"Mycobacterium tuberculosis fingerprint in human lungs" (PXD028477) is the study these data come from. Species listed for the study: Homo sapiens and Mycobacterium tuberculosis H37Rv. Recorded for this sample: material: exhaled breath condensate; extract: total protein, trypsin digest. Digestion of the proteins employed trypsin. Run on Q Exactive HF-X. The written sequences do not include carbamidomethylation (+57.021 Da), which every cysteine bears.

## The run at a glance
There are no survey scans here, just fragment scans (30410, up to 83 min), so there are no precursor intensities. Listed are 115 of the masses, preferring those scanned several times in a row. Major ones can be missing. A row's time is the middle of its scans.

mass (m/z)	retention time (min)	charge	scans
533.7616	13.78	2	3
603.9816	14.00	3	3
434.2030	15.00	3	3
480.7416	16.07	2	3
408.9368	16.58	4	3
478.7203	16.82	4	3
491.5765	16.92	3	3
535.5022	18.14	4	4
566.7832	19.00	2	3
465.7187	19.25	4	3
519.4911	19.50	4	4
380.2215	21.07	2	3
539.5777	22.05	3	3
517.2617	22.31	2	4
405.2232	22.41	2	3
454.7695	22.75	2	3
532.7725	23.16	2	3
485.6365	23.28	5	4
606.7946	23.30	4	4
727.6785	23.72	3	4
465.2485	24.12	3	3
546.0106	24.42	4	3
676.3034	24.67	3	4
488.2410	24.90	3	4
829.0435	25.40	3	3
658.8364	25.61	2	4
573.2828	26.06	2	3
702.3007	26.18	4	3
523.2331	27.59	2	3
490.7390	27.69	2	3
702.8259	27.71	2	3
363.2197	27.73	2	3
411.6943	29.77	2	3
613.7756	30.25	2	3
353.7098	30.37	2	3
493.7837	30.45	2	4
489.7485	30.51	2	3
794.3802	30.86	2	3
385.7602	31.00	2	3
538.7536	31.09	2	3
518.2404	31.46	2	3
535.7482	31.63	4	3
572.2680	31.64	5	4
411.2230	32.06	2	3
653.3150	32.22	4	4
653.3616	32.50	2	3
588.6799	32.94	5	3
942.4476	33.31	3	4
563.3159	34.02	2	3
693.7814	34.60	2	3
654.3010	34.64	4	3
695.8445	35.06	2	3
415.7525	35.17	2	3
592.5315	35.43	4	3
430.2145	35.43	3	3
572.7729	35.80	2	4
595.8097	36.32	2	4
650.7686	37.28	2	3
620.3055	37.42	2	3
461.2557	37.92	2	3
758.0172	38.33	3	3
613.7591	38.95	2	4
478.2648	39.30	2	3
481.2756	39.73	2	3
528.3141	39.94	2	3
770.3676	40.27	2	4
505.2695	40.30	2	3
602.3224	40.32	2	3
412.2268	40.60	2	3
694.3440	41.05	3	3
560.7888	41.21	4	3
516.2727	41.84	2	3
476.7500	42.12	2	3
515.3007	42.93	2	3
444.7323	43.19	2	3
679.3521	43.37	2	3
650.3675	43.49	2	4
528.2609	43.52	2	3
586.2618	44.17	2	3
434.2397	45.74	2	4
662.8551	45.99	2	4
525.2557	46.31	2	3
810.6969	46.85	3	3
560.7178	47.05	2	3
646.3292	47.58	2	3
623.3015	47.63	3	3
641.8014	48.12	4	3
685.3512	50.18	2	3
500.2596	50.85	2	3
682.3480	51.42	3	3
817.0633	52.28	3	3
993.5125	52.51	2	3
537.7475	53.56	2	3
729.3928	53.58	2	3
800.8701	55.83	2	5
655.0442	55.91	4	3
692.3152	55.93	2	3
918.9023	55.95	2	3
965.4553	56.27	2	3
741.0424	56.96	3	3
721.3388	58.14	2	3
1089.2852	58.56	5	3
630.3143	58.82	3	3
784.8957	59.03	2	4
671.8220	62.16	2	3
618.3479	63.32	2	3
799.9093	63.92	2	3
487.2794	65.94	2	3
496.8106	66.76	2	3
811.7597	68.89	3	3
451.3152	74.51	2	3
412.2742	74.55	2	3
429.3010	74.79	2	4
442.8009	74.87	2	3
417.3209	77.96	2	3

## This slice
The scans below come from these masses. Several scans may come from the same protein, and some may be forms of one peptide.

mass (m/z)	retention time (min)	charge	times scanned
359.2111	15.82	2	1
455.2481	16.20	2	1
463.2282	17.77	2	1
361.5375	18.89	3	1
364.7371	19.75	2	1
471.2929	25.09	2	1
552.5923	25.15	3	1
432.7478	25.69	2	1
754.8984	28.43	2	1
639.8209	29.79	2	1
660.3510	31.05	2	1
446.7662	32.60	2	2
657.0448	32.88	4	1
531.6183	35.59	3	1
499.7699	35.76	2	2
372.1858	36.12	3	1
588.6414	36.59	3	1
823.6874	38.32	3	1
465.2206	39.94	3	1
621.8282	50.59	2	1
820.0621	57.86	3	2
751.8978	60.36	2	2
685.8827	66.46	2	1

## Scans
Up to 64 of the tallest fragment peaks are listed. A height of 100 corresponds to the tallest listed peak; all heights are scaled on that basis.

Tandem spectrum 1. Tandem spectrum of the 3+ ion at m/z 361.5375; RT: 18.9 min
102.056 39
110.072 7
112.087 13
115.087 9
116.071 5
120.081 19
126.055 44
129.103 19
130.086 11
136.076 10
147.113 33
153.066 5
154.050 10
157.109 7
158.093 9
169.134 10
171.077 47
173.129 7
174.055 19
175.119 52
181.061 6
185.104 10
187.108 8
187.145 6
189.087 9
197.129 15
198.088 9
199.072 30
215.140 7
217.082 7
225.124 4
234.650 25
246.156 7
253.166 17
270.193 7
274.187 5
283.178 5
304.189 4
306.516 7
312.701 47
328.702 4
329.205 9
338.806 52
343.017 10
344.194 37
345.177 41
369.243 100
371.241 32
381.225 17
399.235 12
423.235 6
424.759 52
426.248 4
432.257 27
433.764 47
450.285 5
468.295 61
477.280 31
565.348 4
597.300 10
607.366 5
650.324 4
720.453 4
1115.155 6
Peak identities: 175.12: y1 +R, 274.19: y2 +V, 371.24: y3 +P, 468.30: y4 +P, 234.65: y4^2, 312.70: y5^2 +R, 369.24: y6^2 +L, 433.76: y7^2 +E, 477.28: y8^2 +S, 217.08: b2 +ES, 157.11: y1-H2O, 158.09: y1-NH3, 450.29: y4-H2O, 607.37: y5-NH3, 304.19: y5-NH3^2, 720.45: y6-NH3, 424.76: y7-H2O^2, 199.07: b2-H2O, 597.30: b5-H2O, 102.06: a1, 189.09: a2, 169.13: internal-PV-CO, 197.13: internal-PV, 270.19: internal-LR, 381.23: internal-ELR-H2O, 399.24: internal-ELR, 112.09: immonium R-NH3
Proposed peptides: {"ESELRPPVR": "99%"}
From: ESX-5 secretion system protein EccC5 (eccC5, P9WNA5)

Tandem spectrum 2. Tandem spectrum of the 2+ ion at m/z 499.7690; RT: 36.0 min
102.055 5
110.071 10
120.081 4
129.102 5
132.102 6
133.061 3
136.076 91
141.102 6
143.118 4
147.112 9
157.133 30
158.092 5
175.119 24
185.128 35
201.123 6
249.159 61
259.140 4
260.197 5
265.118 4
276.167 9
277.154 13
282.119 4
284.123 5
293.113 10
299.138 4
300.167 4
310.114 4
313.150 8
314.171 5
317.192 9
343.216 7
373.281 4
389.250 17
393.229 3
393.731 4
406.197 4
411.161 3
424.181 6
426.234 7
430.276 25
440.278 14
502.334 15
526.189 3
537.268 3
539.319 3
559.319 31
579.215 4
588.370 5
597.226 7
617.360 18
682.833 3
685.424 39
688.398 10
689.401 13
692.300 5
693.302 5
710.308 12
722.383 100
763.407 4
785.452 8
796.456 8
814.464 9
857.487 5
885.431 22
Peak identities: 175.12: y1 +R, 317.19: y3 +AA, 430.28: y4 +L, 559.32: y5 +E, 722.38: y6 +Y, 277.15: b2 +LY, 158.09: y1-NH3, 300.17: y3-NH3, 259.14: b2-H2O, 249.16: a2, 157.13: internal-LA-CO, 185.13: internal-LA, 265.12: internal-YE-CO, 293.11: internal-YE, 314.17: internal-ELA, 406.20: internal-YEL, 102.06: immonium E, 136.08: immonium Y
Proposed peptides: {"LYYELAAR": "99%"}
From: Multifunctional 2-oxoglutarate metabolism enzyme (kgd, P9WIS5)
Likely co-fragmented peptide: LDGHTDAPADLLTR, 3+, precursor 498.92. Ions: 276.17: y2, 389.25: y3, 502.33: y4, 617.36: y5, 688.40: y6, 710.31: b7, 785.45: y7

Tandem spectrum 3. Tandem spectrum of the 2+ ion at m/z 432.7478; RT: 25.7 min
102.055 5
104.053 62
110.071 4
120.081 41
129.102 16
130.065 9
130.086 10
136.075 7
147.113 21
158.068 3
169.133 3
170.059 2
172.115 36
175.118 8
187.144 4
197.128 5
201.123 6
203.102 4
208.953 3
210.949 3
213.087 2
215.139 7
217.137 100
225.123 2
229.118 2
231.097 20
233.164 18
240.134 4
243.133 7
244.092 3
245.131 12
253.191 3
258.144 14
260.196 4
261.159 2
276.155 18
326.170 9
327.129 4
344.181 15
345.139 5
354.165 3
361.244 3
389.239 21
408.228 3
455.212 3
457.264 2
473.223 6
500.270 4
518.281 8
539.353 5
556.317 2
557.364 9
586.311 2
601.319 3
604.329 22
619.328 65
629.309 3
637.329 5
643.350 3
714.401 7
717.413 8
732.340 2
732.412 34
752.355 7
Peak identities: none made
Proposed peptides: unassigned

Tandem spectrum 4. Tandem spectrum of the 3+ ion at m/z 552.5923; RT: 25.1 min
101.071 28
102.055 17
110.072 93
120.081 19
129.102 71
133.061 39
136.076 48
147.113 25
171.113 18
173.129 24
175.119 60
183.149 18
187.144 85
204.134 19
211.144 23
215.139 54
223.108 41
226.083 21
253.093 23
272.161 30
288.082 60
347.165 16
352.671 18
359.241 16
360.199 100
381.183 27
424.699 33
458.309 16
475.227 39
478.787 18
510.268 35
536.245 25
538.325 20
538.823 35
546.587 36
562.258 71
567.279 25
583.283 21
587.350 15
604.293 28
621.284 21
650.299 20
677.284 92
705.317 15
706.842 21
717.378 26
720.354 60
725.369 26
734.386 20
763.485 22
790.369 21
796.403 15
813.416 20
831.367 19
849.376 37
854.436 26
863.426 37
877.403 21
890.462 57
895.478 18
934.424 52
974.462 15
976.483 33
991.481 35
Peak identities: 175.12: y1 +R, 360.20: y3 +GQ, 475.23: y4 +D, 562.26: y5 +S, 677.28: y6 +D, 790.37: y7 +I, 877.40: y8 +S, 934.42: y9 +G, 536.25: y10^2 +H, 650.30: y12^2 +LD, 706.84: y13^2 +L, 226.08: b2-H2O, 567.28: b5-H2O, 705.32: b6-NH3, 352.67: b6-H2O^2, 381.18: b7-H2O^2, 849.38: b8-NH3, 424.70: b8-H2O^2, 101.07: a1, 546.59: precursor-H2O^3, 110.07: immonium H
Proposed peptides: {"QDLLDHGSIDSDGQR": "99%"}
From: Multifunctional 2-oxoglutarate metabolism enzyme (kgd, P9WIS5)

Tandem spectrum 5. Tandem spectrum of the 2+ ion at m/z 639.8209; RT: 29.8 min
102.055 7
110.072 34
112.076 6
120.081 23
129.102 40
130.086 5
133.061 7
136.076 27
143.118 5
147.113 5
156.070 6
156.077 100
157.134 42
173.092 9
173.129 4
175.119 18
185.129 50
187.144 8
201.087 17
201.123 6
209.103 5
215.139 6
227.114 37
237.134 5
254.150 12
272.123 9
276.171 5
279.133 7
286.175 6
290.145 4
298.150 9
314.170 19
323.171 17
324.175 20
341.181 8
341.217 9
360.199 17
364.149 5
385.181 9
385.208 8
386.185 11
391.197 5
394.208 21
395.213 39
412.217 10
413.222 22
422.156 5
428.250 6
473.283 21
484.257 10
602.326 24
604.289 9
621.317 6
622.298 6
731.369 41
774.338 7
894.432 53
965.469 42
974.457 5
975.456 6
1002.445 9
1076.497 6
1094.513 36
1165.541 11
Peak identities: 175.12: y1 +R, 360.20: y3 +GQ, 473.28: y4 +I, 602.33: y5 +E, 731.37: y6 +E, 894.43: y7 +Y, 965.47: y8 +A, 1094.51: y9 +E, 1165.54: y10 +A, 185.13: b2 +LA, 314.17: b3 +E, 385.21: b4 +A, 1076.50: y9-H2O, 157.13: a2, 286.18: a3, 173.09: internal-AE-CO, 201.09: internal-AE, 272.12: internal-AEA, 364.15: internal-EAY, 422.16: internal-YEE, 102.06: immonium E, 136.08: immonium Y
Proposed peptides: {"LAEAYEEIGQR": "99%"}
From: ESX-5 secretion system protein EccC5 (eccC5, P9WNA5)

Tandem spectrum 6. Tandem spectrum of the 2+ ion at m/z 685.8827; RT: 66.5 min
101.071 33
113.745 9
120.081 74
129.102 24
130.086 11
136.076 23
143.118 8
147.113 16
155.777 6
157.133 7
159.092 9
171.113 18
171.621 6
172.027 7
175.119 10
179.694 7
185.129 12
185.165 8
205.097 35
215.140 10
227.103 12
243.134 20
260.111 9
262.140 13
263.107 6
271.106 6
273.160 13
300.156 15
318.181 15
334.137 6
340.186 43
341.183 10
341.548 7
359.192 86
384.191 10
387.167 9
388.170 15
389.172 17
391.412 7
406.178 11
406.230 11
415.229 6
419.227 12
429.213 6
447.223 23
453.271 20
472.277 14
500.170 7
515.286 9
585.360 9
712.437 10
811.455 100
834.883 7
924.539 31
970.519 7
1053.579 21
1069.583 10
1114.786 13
Peak identities: 147.11: y1 +K, 262.14: y2 +D, 359.19: y3 +P, 472.28: y4 +L, 585.36: y5 +L, 811.46: y7 +PE, 406.23: y7^2, 924.54: y8 +L, 1053.58: y9 +E, 205.10: b2 +FG, 318.18: b3 +L, 447.22: b4 +E, 129.10: y1-H2O, 130.09: y1-NH3, 341.18: y3-H2O, 429.21: b4-H2O, 419.23: a4, 143.12: internal-GL-CO, 171.11: internal-GL, 215.14: internal-LE-CO, 227.10: internal-PE, 243.13: internal-LE, 300.16: internal-GLE, 340.19: internal-ELP, 453.27: internal-LELP, 120.08: immonium F
Proposed peptides: {"FGLELPELLPDK": "99%"}
From: Multifunctional 2-oxoglutarate metabolism enzyme (kgd, P9WIS5)

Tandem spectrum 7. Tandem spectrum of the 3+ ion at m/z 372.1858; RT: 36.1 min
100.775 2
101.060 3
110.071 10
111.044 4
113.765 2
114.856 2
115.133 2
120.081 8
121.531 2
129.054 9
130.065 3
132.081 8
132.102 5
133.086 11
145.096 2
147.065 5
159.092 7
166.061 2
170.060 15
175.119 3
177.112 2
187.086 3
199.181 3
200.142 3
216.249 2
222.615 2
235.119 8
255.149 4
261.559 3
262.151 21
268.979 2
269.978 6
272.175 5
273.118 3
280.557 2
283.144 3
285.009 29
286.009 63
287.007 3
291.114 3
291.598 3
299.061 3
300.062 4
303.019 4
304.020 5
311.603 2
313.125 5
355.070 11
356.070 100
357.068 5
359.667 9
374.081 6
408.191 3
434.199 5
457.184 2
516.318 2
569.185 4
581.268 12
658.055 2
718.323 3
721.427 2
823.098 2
Peak identities: 175.12: y1 +R, 262.15: y2 +S, 434.20: y4 +GD, 581.27: y5 +F, 718.32: y6 +H, 359.67: y6^2, 408.19: y7^2 +P, 272.18: a2, 110.07: immonium H, 120.08: immonium F, 159.09: immonium W
Proposed peptides: {"WLPHFGDSR": "99%"}
From: ESX-5 secretion system protein EccC5 (eccC5, P9WNA5)

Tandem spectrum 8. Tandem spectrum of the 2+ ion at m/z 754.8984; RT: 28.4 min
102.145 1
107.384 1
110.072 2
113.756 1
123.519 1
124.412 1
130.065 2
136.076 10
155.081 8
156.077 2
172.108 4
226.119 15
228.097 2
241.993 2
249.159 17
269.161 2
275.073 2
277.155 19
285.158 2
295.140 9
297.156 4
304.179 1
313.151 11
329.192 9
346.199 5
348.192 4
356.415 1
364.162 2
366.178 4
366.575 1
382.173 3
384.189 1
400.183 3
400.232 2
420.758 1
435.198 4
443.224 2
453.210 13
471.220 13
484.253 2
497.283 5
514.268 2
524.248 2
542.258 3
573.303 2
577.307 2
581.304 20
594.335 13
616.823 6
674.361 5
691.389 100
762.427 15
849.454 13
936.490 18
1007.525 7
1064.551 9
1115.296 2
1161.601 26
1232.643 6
Peak identities: 329.19: y3 +PGR, 400.23: y4 +A, 497.28: y5 +P, 594.34: y6 +P, 691.39: y7 +P, 762.43: y8 +A, 849.45: y9 +S, 936.49: y10 +S, 1007.53: y11 +A, 1064.55: y12 +G, 1161.60: y13 +P, 581.30: y13^2, 1232.64: y14 +A, 616.82: y14^2, 277.16: b2 +LY, 348.19: b3 +A, 573.30: b6 +PGA, 577.31: y6-NH3, 674.36: y7-NH3, 484.25: b5-H2O, 249.16: a2, 155.08: internal-PG, 226.12: internal-APG, 297.16: internal-APGA, 313.15: internal-PGAS, 400.18: internal-PGASS, 471.22: internal-PGASSA, 136.08: immonium Y
Proposed peptides: {"LYAPGASSAPPPAPGR": "99%"}
From: ESX-5 secretion system protein EccC5 (eccC5, P9WNA5)

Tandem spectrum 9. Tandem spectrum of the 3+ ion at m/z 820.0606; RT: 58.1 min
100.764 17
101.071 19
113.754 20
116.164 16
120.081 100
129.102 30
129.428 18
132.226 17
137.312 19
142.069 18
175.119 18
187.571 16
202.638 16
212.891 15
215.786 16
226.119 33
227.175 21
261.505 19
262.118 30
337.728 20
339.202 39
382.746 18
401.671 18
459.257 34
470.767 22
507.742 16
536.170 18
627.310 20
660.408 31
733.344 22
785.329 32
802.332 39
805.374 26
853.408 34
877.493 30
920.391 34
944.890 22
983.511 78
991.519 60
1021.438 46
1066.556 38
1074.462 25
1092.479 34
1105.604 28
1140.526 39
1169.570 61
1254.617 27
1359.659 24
Peak identities: 459.26: y5, 805.37: y9, 920.39: y10 +N(+0.98), 1021.44: y11 +T, 1092.48: y12 +A, 802.33: b7, 401.67: b7^2, 1140.53: b10 +PLQ, 627.31: b11^2 +L, 129.10: y1-H2O, 1074.46: y12-H2O, 339.20: internal-PLQ, 101.07: immonium Q, 120.08: immonium F
Proposed peptides: {"HTGEEFTPLQLLATN(+0.98)SDGSPTGGK": "90%"}
From: Multifunctional 2-oxoglutarate metabolism enzyme (kgd, P9WIS5)

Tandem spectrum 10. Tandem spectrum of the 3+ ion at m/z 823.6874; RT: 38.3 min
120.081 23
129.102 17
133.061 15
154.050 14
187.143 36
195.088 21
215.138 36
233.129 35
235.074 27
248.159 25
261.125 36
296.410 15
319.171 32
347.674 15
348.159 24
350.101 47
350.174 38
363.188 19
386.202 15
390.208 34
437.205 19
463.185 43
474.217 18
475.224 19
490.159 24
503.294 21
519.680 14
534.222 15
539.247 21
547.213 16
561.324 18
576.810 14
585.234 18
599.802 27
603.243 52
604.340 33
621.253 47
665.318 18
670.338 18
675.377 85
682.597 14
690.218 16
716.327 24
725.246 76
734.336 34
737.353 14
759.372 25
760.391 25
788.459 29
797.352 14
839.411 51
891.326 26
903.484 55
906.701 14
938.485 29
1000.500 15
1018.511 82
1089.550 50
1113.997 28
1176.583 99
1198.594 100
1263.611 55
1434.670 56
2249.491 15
Peak identities: 248.16: y2 +TK, 363.19: y3 +D, 561.32: y5 +VV, 839.41: y7 +YD, 938.49: y8 +V, 1198.59: y10 +PY, 599.80: y10^2, 195.09: b2 +GH, 725.25: b7, 129.10: y1-H2O, 891.33: b9-H2O, 519.68: b10-H2O^2, 547.21: internal-PSM(+15.99)TN, 737.35: internal-PYVYDV
Proposed peptides: {"GHNEGDDPSM(+15.99)TNPYVYDVVDTK": "90%"}
From: Multifunctional 2-oxoglutarate metabolism enzyme (kgd, P9WIS5)

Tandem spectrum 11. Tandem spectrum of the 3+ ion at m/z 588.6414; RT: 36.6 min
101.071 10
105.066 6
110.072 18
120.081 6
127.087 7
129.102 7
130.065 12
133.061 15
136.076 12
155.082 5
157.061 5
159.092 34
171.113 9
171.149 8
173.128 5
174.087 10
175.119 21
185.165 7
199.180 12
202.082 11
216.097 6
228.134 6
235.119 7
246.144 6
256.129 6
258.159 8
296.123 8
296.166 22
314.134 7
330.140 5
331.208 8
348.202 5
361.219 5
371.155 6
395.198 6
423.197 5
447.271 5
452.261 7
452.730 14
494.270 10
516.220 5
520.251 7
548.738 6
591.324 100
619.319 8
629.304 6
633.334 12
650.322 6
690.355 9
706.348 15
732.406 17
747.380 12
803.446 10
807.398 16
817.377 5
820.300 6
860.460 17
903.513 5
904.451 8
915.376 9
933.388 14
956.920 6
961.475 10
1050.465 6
Peak identities: 175.12: y1 +R, 331.21: y3 +GV, 494.27: y4 +Y, 591.32: y5 +P, 296.17: y5^2, 706.35: y6 +D, 807.40: y7 +T, 904.45: y8 +P, 452.73: y8^2, 961.48: y9 +G, 348.20: b3 +IPH, 447.27: b4 +V, 633.33: b6 +GE, 732.41: b7 +V, 803.45: b8 +A, 860.46: b9 +G, 395.20: y7-H2O^2, 650.32: y13-H2O^2, 127.09: internal-GP-CO, 155.08: internal-GP, 171.11: internal-VA, 228.13: internal-VAG, 235.12: internal-PH, 256.13: internal-GPT, 296.12: internal-PTD-H2O, 314.13: internal-PTD, 371.16: internal-GPTD, 423.20: internal-HVGE, 520.25: internal-PHVGE, 619.32: internal-PHVGEV, 110.07: immonium H, 136.08: immonium Y
Proposed peptides: {"IPHVGEVAGPTDPYGVR": "99%"}
From: ESX-5 secretion system protein EccC5 (eccC5, P9WNA5)

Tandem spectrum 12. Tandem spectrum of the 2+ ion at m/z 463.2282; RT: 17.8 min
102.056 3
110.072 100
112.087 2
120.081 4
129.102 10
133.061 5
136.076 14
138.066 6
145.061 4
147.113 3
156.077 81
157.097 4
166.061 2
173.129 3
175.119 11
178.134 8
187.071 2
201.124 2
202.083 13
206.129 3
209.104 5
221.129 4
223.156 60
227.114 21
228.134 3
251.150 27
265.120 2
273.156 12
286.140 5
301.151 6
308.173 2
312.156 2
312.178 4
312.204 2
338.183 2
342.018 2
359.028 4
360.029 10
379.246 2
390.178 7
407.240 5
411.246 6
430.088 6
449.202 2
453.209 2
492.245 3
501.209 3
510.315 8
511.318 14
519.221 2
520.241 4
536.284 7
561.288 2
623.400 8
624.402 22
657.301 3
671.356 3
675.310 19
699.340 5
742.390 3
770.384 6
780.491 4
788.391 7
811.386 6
Peak identities: 156.08: y1 +H, 227.11: y2 +A, 390.18: y3 +Y, 519.22: y4 +E, 675.31: y6 +GV, 788.39: y7 +I, 251.15: b2 +HI, 308.17: b3 +G, 407.24: b4 +V, 536.28: b5 +E, 699.34: b6 +Y, 770.38: b7 +A, 138.07: y1-H2O, 209.10: y2-H2O, 501.21: y4-H2O, 657.30: y6-H2O, 223.16: a2, 379.25: a4, 671.36: a6, 742.39: a7, 129.10: internal-GV-CO, 157.10: internal-GV, 286.14: internal-GVE, 449.20: internal-GVEY, 102.06: immonium E, 110.07: immonium H, 136.08: immonium Y
Proposed peptides: {"HIGVEYAH": "99%"}
From: Multifunctional 2-oxoglutarate metabolism enzyme (kgd, P9WIS5)

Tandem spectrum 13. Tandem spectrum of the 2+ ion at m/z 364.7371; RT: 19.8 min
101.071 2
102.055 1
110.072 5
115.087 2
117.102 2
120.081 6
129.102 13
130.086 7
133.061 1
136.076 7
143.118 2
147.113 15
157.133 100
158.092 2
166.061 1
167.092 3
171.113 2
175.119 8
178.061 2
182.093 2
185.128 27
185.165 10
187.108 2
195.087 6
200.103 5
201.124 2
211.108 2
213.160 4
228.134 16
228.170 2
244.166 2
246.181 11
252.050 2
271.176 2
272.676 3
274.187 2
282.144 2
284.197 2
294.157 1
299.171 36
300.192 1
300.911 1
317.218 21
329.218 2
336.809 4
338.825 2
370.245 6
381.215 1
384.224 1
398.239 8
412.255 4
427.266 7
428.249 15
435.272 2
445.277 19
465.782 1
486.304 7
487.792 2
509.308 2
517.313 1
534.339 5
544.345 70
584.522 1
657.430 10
Peak identities: 147.11: y1 +K, 246.18: y2 +V, 317.22: y3 +A, 445.28: y4 +Q, 544.35: y5 +V, 272.68: y5^2, 657.43: y6 +L, 329.22: y6^2, 185.13: b2 +AL, 284.20: b3 +V, 412.26: b4 +Q, 129.10: y1-H2O, 130.09: y1-NH3, 228.17: y2-H2O, 300.19: y3-NH3, 427.27: y4-H2O, 428.25: y4-NH3, 157.13: a2, 143.12: internal-AV-CO, 171.11: internal-AV, 185.17: internal-LV-CO, 200.10: internal-QA, 213.16: internal-LV, 228.13: internal-VQ, 299.17: internal-VQA, 398.24: internal-VQAV, 101.07: immonium Q
Proposed peptides: {"ALVQAVK": "99%"}
From: Multifunctional 2-oxoglutarate metabolism enzyme (kgd, P9WIS5)

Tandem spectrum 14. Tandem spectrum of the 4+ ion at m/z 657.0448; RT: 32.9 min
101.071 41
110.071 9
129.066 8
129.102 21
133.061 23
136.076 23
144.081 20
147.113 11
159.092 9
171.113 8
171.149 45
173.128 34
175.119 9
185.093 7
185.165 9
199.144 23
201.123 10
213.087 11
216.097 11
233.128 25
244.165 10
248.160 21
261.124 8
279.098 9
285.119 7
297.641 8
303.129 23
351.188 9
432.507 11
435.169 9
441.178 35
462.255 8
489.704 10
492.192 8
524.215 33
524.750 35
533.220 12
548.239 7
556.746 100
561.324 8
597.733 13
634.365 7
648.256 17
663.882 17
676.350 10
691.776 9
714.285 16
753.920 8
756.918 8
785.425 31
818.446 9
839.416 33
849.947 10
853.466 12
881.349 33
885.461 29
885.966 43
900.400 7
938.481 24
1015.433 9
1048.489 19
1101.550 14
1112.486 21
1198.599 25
Against scan 10, this peptide measures about 156.11 Da heavier. Shared peaks include that scan's y2, y5, y7, y8 and y10. Shifted by that mass: scan 10's b2 to 351.19 (b3 here), b7 to 881.35 (b8 here).
Peak identities: 147.11: y1 +K, 248.16: y2 +T, 462.26: y4 +VD, 561.32: y5 +V, 676.35: y6 +D, 839.42: y7 +Y, 938.48: y8 +V, 1101.55: y9 +Y, 1198.60: y10 +P, 351.19: b3 +RGH, 297.64: b5^2 +NE, 881.35: b8 +GDD, 441.18: b8^2, 489.70: b9^2 +P, 533.22: b10^2 +S, 714.29: b13^2 +M(+15.99)TN, 129.10: y1-H2O, 524.22: b10-H2O^2, 597.73: b11-H2O^2, 648.26: b12-H2O^2, 110.07: immonium H, 136.08: immonium Y
Proposed peptides: {"RGHNEGDDPSM(+15.99)TNPYVYDVVDTK": "99%"}
From: Multifunctional 2-oxoglutarate metabolism enzyme (kgd, P9WIS5)

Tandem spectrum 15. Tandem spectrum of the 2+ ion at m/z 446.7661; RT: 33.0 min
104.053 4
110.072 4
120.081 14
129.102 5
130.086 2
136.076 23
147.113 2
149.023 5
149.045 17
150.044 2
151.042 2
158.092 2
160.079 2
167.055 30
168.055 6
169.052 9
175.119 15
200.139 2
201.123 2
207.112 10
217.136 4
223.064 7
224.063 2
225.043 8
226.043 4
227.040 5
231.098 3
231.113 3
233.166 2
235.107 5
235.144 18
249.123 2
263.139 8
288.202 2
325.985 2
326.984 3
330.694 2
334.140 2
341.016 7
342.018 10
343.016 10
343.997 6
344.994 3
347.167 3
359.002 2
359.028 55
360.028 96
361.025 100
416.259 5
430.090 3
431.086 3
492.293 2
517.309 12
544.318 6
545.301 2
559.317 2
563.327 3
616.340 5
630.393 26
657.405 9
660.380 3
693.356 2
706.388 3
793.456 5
Peak identities: 175.12: y1 +R, 288.20: y2 +L, 517.31: y5 +ATG, 630.39: y6 +L, 793.46: y7 +Y, 263.14: b2 +VY, 158.09: y1-NH3, 235.14: a2, 136.08: immonium Y
Proposed peptides: {"VYLATGLR": "95%"}
From: ADP-ribose pyrophosphatase (Rv1700, I6X235)

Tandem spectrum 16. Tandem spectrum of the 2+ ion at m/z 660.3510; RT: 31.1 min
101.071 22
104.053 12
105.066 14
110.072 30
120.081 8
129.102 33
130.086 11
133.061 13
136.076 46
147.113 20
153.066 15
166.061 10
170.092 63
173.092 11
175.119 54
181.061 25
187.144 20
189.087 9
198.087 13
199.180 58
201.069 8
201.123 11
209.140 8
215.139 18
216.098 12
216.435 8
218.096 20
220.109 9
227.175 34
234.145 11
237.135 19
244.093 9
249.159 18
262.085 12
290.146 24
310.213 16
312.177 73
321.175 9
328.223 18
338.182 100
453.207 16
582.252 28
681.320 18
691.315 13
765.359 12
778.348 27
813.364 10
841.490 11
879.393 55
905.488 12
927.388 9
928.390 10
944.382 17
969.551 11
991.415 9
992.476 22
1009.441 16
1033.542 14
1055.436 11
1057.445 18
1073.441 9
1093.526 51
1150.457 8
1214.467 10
Peak identities: 175.12: y1 +R, 312.18: y2 +H, 691.32: y5 +TYD, 778.35: y6 +S, 879.39: y7 +T, 992.48: y8 +L, 1093.53: y9 +T, 227.18: b2 +LI, 328.22: b3 +T, 310.21: b3-H2O, 199.18: a2, 110.07: immonium H, 136.08: immonium Y
Proposed peptides: {"LITLTSTYDHR": "99%"}
From: Multifunctional 2-oxoglutarate metabolism enzyme (kgd, P9WIS5)
Likely co-fragmented peptide: NM(+15.99)QDMVEDYR, 2+, precursor 658.77. Ions: 262.09: b2, 338.18: y2, 453.21: y3, 582.25: y4, 681.32: y5, 927.39: y7

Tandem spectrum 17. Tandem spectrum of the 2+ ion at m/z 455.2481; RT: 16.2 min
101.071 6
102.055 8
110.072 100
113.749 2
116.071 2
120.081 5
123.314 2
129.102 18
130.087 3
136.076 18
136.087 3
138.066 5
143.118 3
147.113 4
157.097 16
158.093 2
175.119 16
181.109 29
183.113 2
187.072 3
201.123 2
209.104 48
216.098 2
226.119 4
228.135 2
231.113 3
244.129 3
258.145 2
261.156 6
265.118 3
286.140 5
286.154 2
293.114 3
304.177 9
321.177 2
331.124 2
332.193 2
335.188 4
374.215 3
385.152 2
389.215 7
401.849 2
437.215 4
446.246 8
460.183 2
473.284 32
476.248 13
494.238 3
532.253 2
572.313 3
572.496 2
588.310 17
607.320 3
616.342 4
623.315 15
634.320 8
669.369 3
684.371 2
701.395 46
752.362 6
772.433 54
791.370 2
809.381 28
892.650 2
Peak identities: 175.12: y1 +R, 473.28: y4 +GIQ, 588.31: y5 +D, 701.40: y6 +L, 772.43: y7 +A, 209.10: b2 +HA, 437.22: b4 +LD, 494.24: b5 +G, 607.32: b6 +I, 158.09: y1-NH3, 286.15: y2-NH3, 684.37: y6-NH3, 304.18: b3-H2O, 181.11: a2, 446.25: precursor-H2O^2, 286.14: internal-LDG, 101.07: immonium Q, 110.07: immonium H
Proposed peptides: {"HALDGIQR": "99%"}
From: Multifunctional 2-oxoglutarate metabolism enzyme (kgd, P9WIS5)

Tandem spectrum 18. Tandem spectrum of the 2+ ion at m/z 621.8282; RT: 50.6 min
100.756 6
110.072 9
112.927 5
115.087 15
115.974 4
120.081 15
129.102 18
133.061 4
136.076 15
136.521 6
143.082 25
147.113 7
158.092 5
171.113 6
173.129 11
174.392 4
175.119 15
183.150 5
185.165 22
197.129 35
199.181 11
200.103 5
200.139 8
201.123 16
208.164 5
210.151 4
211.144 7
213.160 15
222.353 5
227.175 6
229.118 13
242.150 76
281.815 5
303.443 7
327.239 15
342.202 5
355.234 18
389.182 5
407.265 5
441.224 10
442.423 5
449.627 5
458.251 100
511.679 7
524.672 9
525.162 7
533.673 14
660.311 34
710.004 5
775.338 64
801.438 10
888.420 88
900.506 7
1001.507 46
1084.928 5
Peak identities: 175.12: y1 +R, 458.25: y3 +PW, 660.31: y5 +SD, 775.34: y6 +D, 888.42: y7 +L, 1001.51: y8 +I, 143.08: b2 +AA, 242.15: b3 +V, 355.23: b4 +I, 158.09: y1-NH3, 441.22: y3-NH3, 115.09: a2, 327.24: a4, 171.11: internal-AV, 185.17: internal-VI-CO, 199.18: internal-IL-CO, 201.12: internal-LD-CO, 213.16: internal-VI, 227.18: internal-IL, 229.12: internal-LD, 342.20: internal-ILD
Proposed peptides: {"AAVILDSDPWR": "99%"}
From: Probable FEIII-dicitrate-binding periplasmic lipoprotein FecB (fecB, O53291)

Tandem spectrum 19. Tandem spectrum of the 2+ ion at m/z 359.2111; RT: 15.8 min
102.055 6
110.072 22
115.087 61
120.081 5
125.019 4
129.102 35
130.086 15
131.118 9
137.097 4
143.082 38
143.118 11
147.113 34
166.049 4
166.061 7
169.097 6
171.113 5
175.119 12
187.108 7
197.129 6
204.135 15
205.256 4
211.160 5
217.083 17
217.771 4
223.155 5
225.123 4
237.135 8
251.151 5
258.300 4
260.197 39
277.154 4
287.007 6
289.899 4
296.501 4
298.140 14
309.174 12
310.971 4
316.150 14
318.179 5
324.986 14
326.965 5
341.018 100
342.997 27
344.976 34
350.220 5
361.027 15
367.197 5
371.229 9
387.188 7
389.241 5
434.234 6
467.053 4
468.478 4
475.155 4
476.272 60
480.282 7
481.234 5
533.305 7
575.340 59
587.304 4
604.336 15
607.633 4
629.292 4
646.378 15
Peak identities: 147.11: y1 +K, 260.20: y2 +I, 389.24: y3 +E, 476.27: y4 +S, 575.34: y5 +V, 646.38: y6 +A, 143.08: b2 +AA, 129.10: y1-H2O, 130.09: y1-NH3, 371.23: y3-H2O, 115.09: a2, 298.14: internal-VSE-H2O, 316.15: internal-VSE, 387.19: internal-AVSE, 102.06: immonium E
Proposed peptides: {"AAVSEIK": "99%"}
From: Multifunctional 2-oxoglutarate metabolism enzyme (kgd, P9WIS5)

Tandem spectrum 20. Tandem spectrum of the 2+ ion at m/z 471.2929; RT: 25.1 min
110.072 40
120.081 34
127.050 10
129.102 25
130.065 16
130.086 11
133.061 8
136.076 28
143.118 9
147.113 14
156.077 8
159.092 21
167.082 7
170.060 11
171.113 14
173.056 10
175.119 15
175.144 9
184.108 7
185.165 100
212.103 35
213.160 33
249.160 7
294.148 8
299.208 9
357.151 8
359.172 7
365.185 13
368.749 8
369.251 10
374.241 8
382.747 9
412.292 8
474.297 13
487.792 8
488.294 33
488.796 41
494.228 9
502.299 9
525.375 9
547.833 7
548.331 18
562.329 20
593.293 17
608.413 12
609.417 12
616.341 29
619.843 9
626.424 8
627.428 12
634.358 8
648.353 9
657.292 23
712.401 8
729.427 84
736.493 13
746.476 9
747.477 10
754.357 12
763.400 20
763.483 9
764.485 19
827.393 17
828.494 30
Peak identities: 147.11: y1 +K, 502.30: y4 +NQL, 616.34: y5 +N, 729.43: y6 +I, 828.49: y7 +V, 213.16: b2 +IV, 129.10: y1-H2O, 130.09: y1-NH3, 712.40: y6-NH3, 185.17: a2, 357.15: internal-NNQ
Proposed peptides: {"IVINNQLK": "99%"}
From: Multifunctional 2-oxoglutarate metabolism enzyme (kgd, P9WIS5)

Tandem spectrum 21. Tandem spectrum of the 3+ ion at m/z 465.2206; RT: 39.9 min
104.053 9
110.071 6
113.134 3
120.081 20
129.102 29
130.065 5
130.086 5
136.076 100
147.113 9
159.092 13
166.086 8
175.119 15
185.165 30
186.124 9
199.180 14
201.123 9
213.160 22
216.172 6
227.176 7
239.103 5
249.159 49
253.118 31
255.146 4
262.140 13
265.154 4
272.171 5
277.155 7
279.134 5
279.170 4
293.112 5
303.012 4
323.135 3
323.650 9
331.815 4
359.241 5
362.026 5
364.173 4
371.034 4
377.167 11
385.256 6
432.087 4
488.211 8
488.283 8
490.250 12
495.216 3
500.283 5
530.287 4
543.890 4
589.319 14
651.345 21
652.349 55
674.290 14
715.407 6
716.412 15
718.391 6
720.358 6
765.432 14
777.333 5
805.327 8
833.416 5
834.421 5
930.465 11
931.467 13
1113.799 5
Peak identities: 147.11: y1 +K, 262.14: y2 +D, 377.17: y3 +D, 490.25: y4 +I, 589.32: y5 +V, 720.36: y6 +M, 488.21: b4, 674.29: b5 +W, 805.33: b6 +M, 129.10: y1-H2O, 130.09: y1-NH3, 777.33: a6, 104.05: immonium M, 159.09: immonium W
Proposed peptides: {"DRDTWMVIDDK": "99%"}
From: ESX-5 secretion system protein EccC5 (eccC5, P9WNA5)
Likely co-fragmented peptide: YIGKPDFADLPR, 3+, precursor 464.58. Ions: 175.12: y1, 272.17: y2, 277.16: b2, 385.26: y3, 500.28: y4, 718.39: y6, 833.42: y7, 930.47: y8

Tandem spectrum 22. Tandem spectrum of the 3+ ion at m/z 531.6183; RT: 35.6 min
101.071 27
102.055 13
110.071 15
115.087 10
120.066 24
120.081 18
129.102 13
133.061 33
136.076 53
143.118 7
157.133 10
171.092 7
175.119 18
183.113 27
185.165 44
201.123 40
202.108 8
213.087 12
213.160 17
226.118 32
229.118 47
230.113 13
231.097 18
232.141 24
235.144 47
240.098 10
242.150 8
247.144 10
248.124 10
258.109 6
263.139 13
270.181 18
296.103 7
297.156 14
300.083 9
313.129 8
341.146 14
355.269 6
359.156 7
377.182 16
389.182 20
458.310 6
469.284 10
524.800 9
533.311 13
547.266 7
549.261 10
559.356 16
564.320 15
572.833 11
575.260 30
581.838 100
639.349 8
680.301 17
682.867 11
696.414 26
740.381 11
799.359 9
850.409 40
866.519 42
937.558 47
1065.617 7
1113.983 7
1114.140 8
Peak identities: 175.12: y1 +R, 458.31: y4 +LVA, 559.36: y5 +T, 696.41: y6 +H, 866.52: y8 +GL, 937.56: y9 +A, 469.28: y9^2, 1065.62: y10 +Q, 533.31: y10^2, 581.84: y11^2 +P, 639.35: y12^2 +D, 682.87: y13^2 +S, 740.38: y14^2 +D, 229.12: b2 +LD, 524.80: y10-NH3^2, 572.83: y11-H2O^2, 201.12: a2, 242.15: internal-AGL, 297.16: internal-PQA, 341.15: internal-DPQ, 101.07: immonium Q, 110.07: immonium H
Proposed peptides: {"LDSDPQAGLHTLVAR": "99%"}
From: ESX-5 secretion system protein EccC5 (eccC5, P9WNA5)

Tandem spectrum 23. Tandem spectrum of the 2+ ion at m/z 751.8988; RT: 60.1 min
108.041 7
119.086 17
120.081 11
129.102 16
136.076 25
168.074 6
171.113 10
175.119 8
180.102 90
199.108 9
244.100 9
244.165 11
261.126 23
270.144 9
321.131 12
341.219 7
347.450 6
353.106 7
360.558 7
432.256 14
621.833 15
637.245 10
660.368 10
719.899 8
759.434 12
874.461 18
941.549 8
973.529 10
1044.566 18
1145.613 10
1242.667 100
Peak identities: 175.12: y1 +R, 432.26: y4 +SIG, 660.37: y6 +LD, 759.43: y7 +V, 874.46: y8 +D, 973.53: y9 +V, 1044.57: y10 +A, 1145.61: y11 +T, 1242.67: y12 +P, 621.83: y12^2, 261.13: b2 +IM(+15.99), 719.90: precursor-CH4SO^2, 171.11: internal-AV, 199.11: internal-PT, 270.14: internal-PTA
Proposed peptides: {"IM(+15.99)PTAVDVLDSIGR": "99%"}
From: ESX-5 secretion system protein EccC5 (eccC5, P9WNA5)

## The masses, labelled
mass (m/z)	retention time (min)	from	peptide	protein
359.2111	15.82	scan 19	AAVSEIK	kgd
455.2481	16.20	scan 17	HALDGIQR	kgd
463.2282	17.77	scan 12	HIGVEYAH	kgd
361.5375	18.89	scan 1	ESELRPPVR	eccC5
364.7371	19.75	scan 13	ALVQAVK	kgd
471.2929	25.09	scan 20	IVINNQLK	kgd
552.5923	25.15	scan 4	QDLLDHGSIDSDGQR	kgd
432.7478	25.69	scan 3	unknown	-
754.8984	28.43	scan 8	LYAPGASSAPPPAPGR	eccC5
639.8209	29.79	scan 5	LAEAYEEIGQR	eccC5
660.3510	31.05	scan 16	LITLTSTYDHR	kgd
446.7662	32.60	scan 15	VYLATGLR	Rv1700
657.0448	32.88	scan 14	RGHNEGDDPSM(+15.99)TNPYVYDVVDTK	kgd
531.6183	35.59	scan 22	LDSDPQAGLHTLVAR	eccC5
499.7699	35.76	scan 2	LYYELAAR	kgd
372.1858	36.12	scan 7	WLPHFGDSR	eccC5
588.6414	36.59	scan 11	IPHVGEVAGPTDPYGVR	eccC5
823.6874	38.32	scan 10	GHNEGDDPSM(+15.99)TNPYVYDVVDTK	kgd
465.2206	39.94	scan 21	DRDTWMVIDDK	eccC5
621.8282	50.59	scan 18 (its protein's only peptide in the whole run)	AAVILDSDPWR	fecB (rests on one peptide)
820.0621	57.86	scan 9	HTGEEFTPLQLLATN(+0.98)SDGSPTGGK	kgd
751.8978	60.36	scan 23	IM(+15.99)PTAVDVLDSIGR	eccC5
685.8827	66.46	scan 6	FGLELPELLPDK	kgd

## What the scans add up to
- Scans 1, 5, 7, 8, 11, 21, 22 and 23: 8 peptides of ESX-5 secretion system protein EccC5 (eccC5, P9WNA5). These scans cover residues 267-275, 379-389, 416-426, 623-636, 920-936, 1026-1034, 1078-1092 and 1198-1213 of its 1391 residues.
- Scans 2, 4, 6, 9, 10, 12, 13, 14, 16, 17, 19 and 20: 12 peptides of Multifunctional 2-oxoglutarate metabolism enzyme (kgd, P9WIS5). These scans cover residues 143-150, 166-172, 307-317, 448-455, 623-637, 749-771, 923-946, 1059-1066, 1081-1087, 1123-1130 and 1184-1195 of its 1231 residues.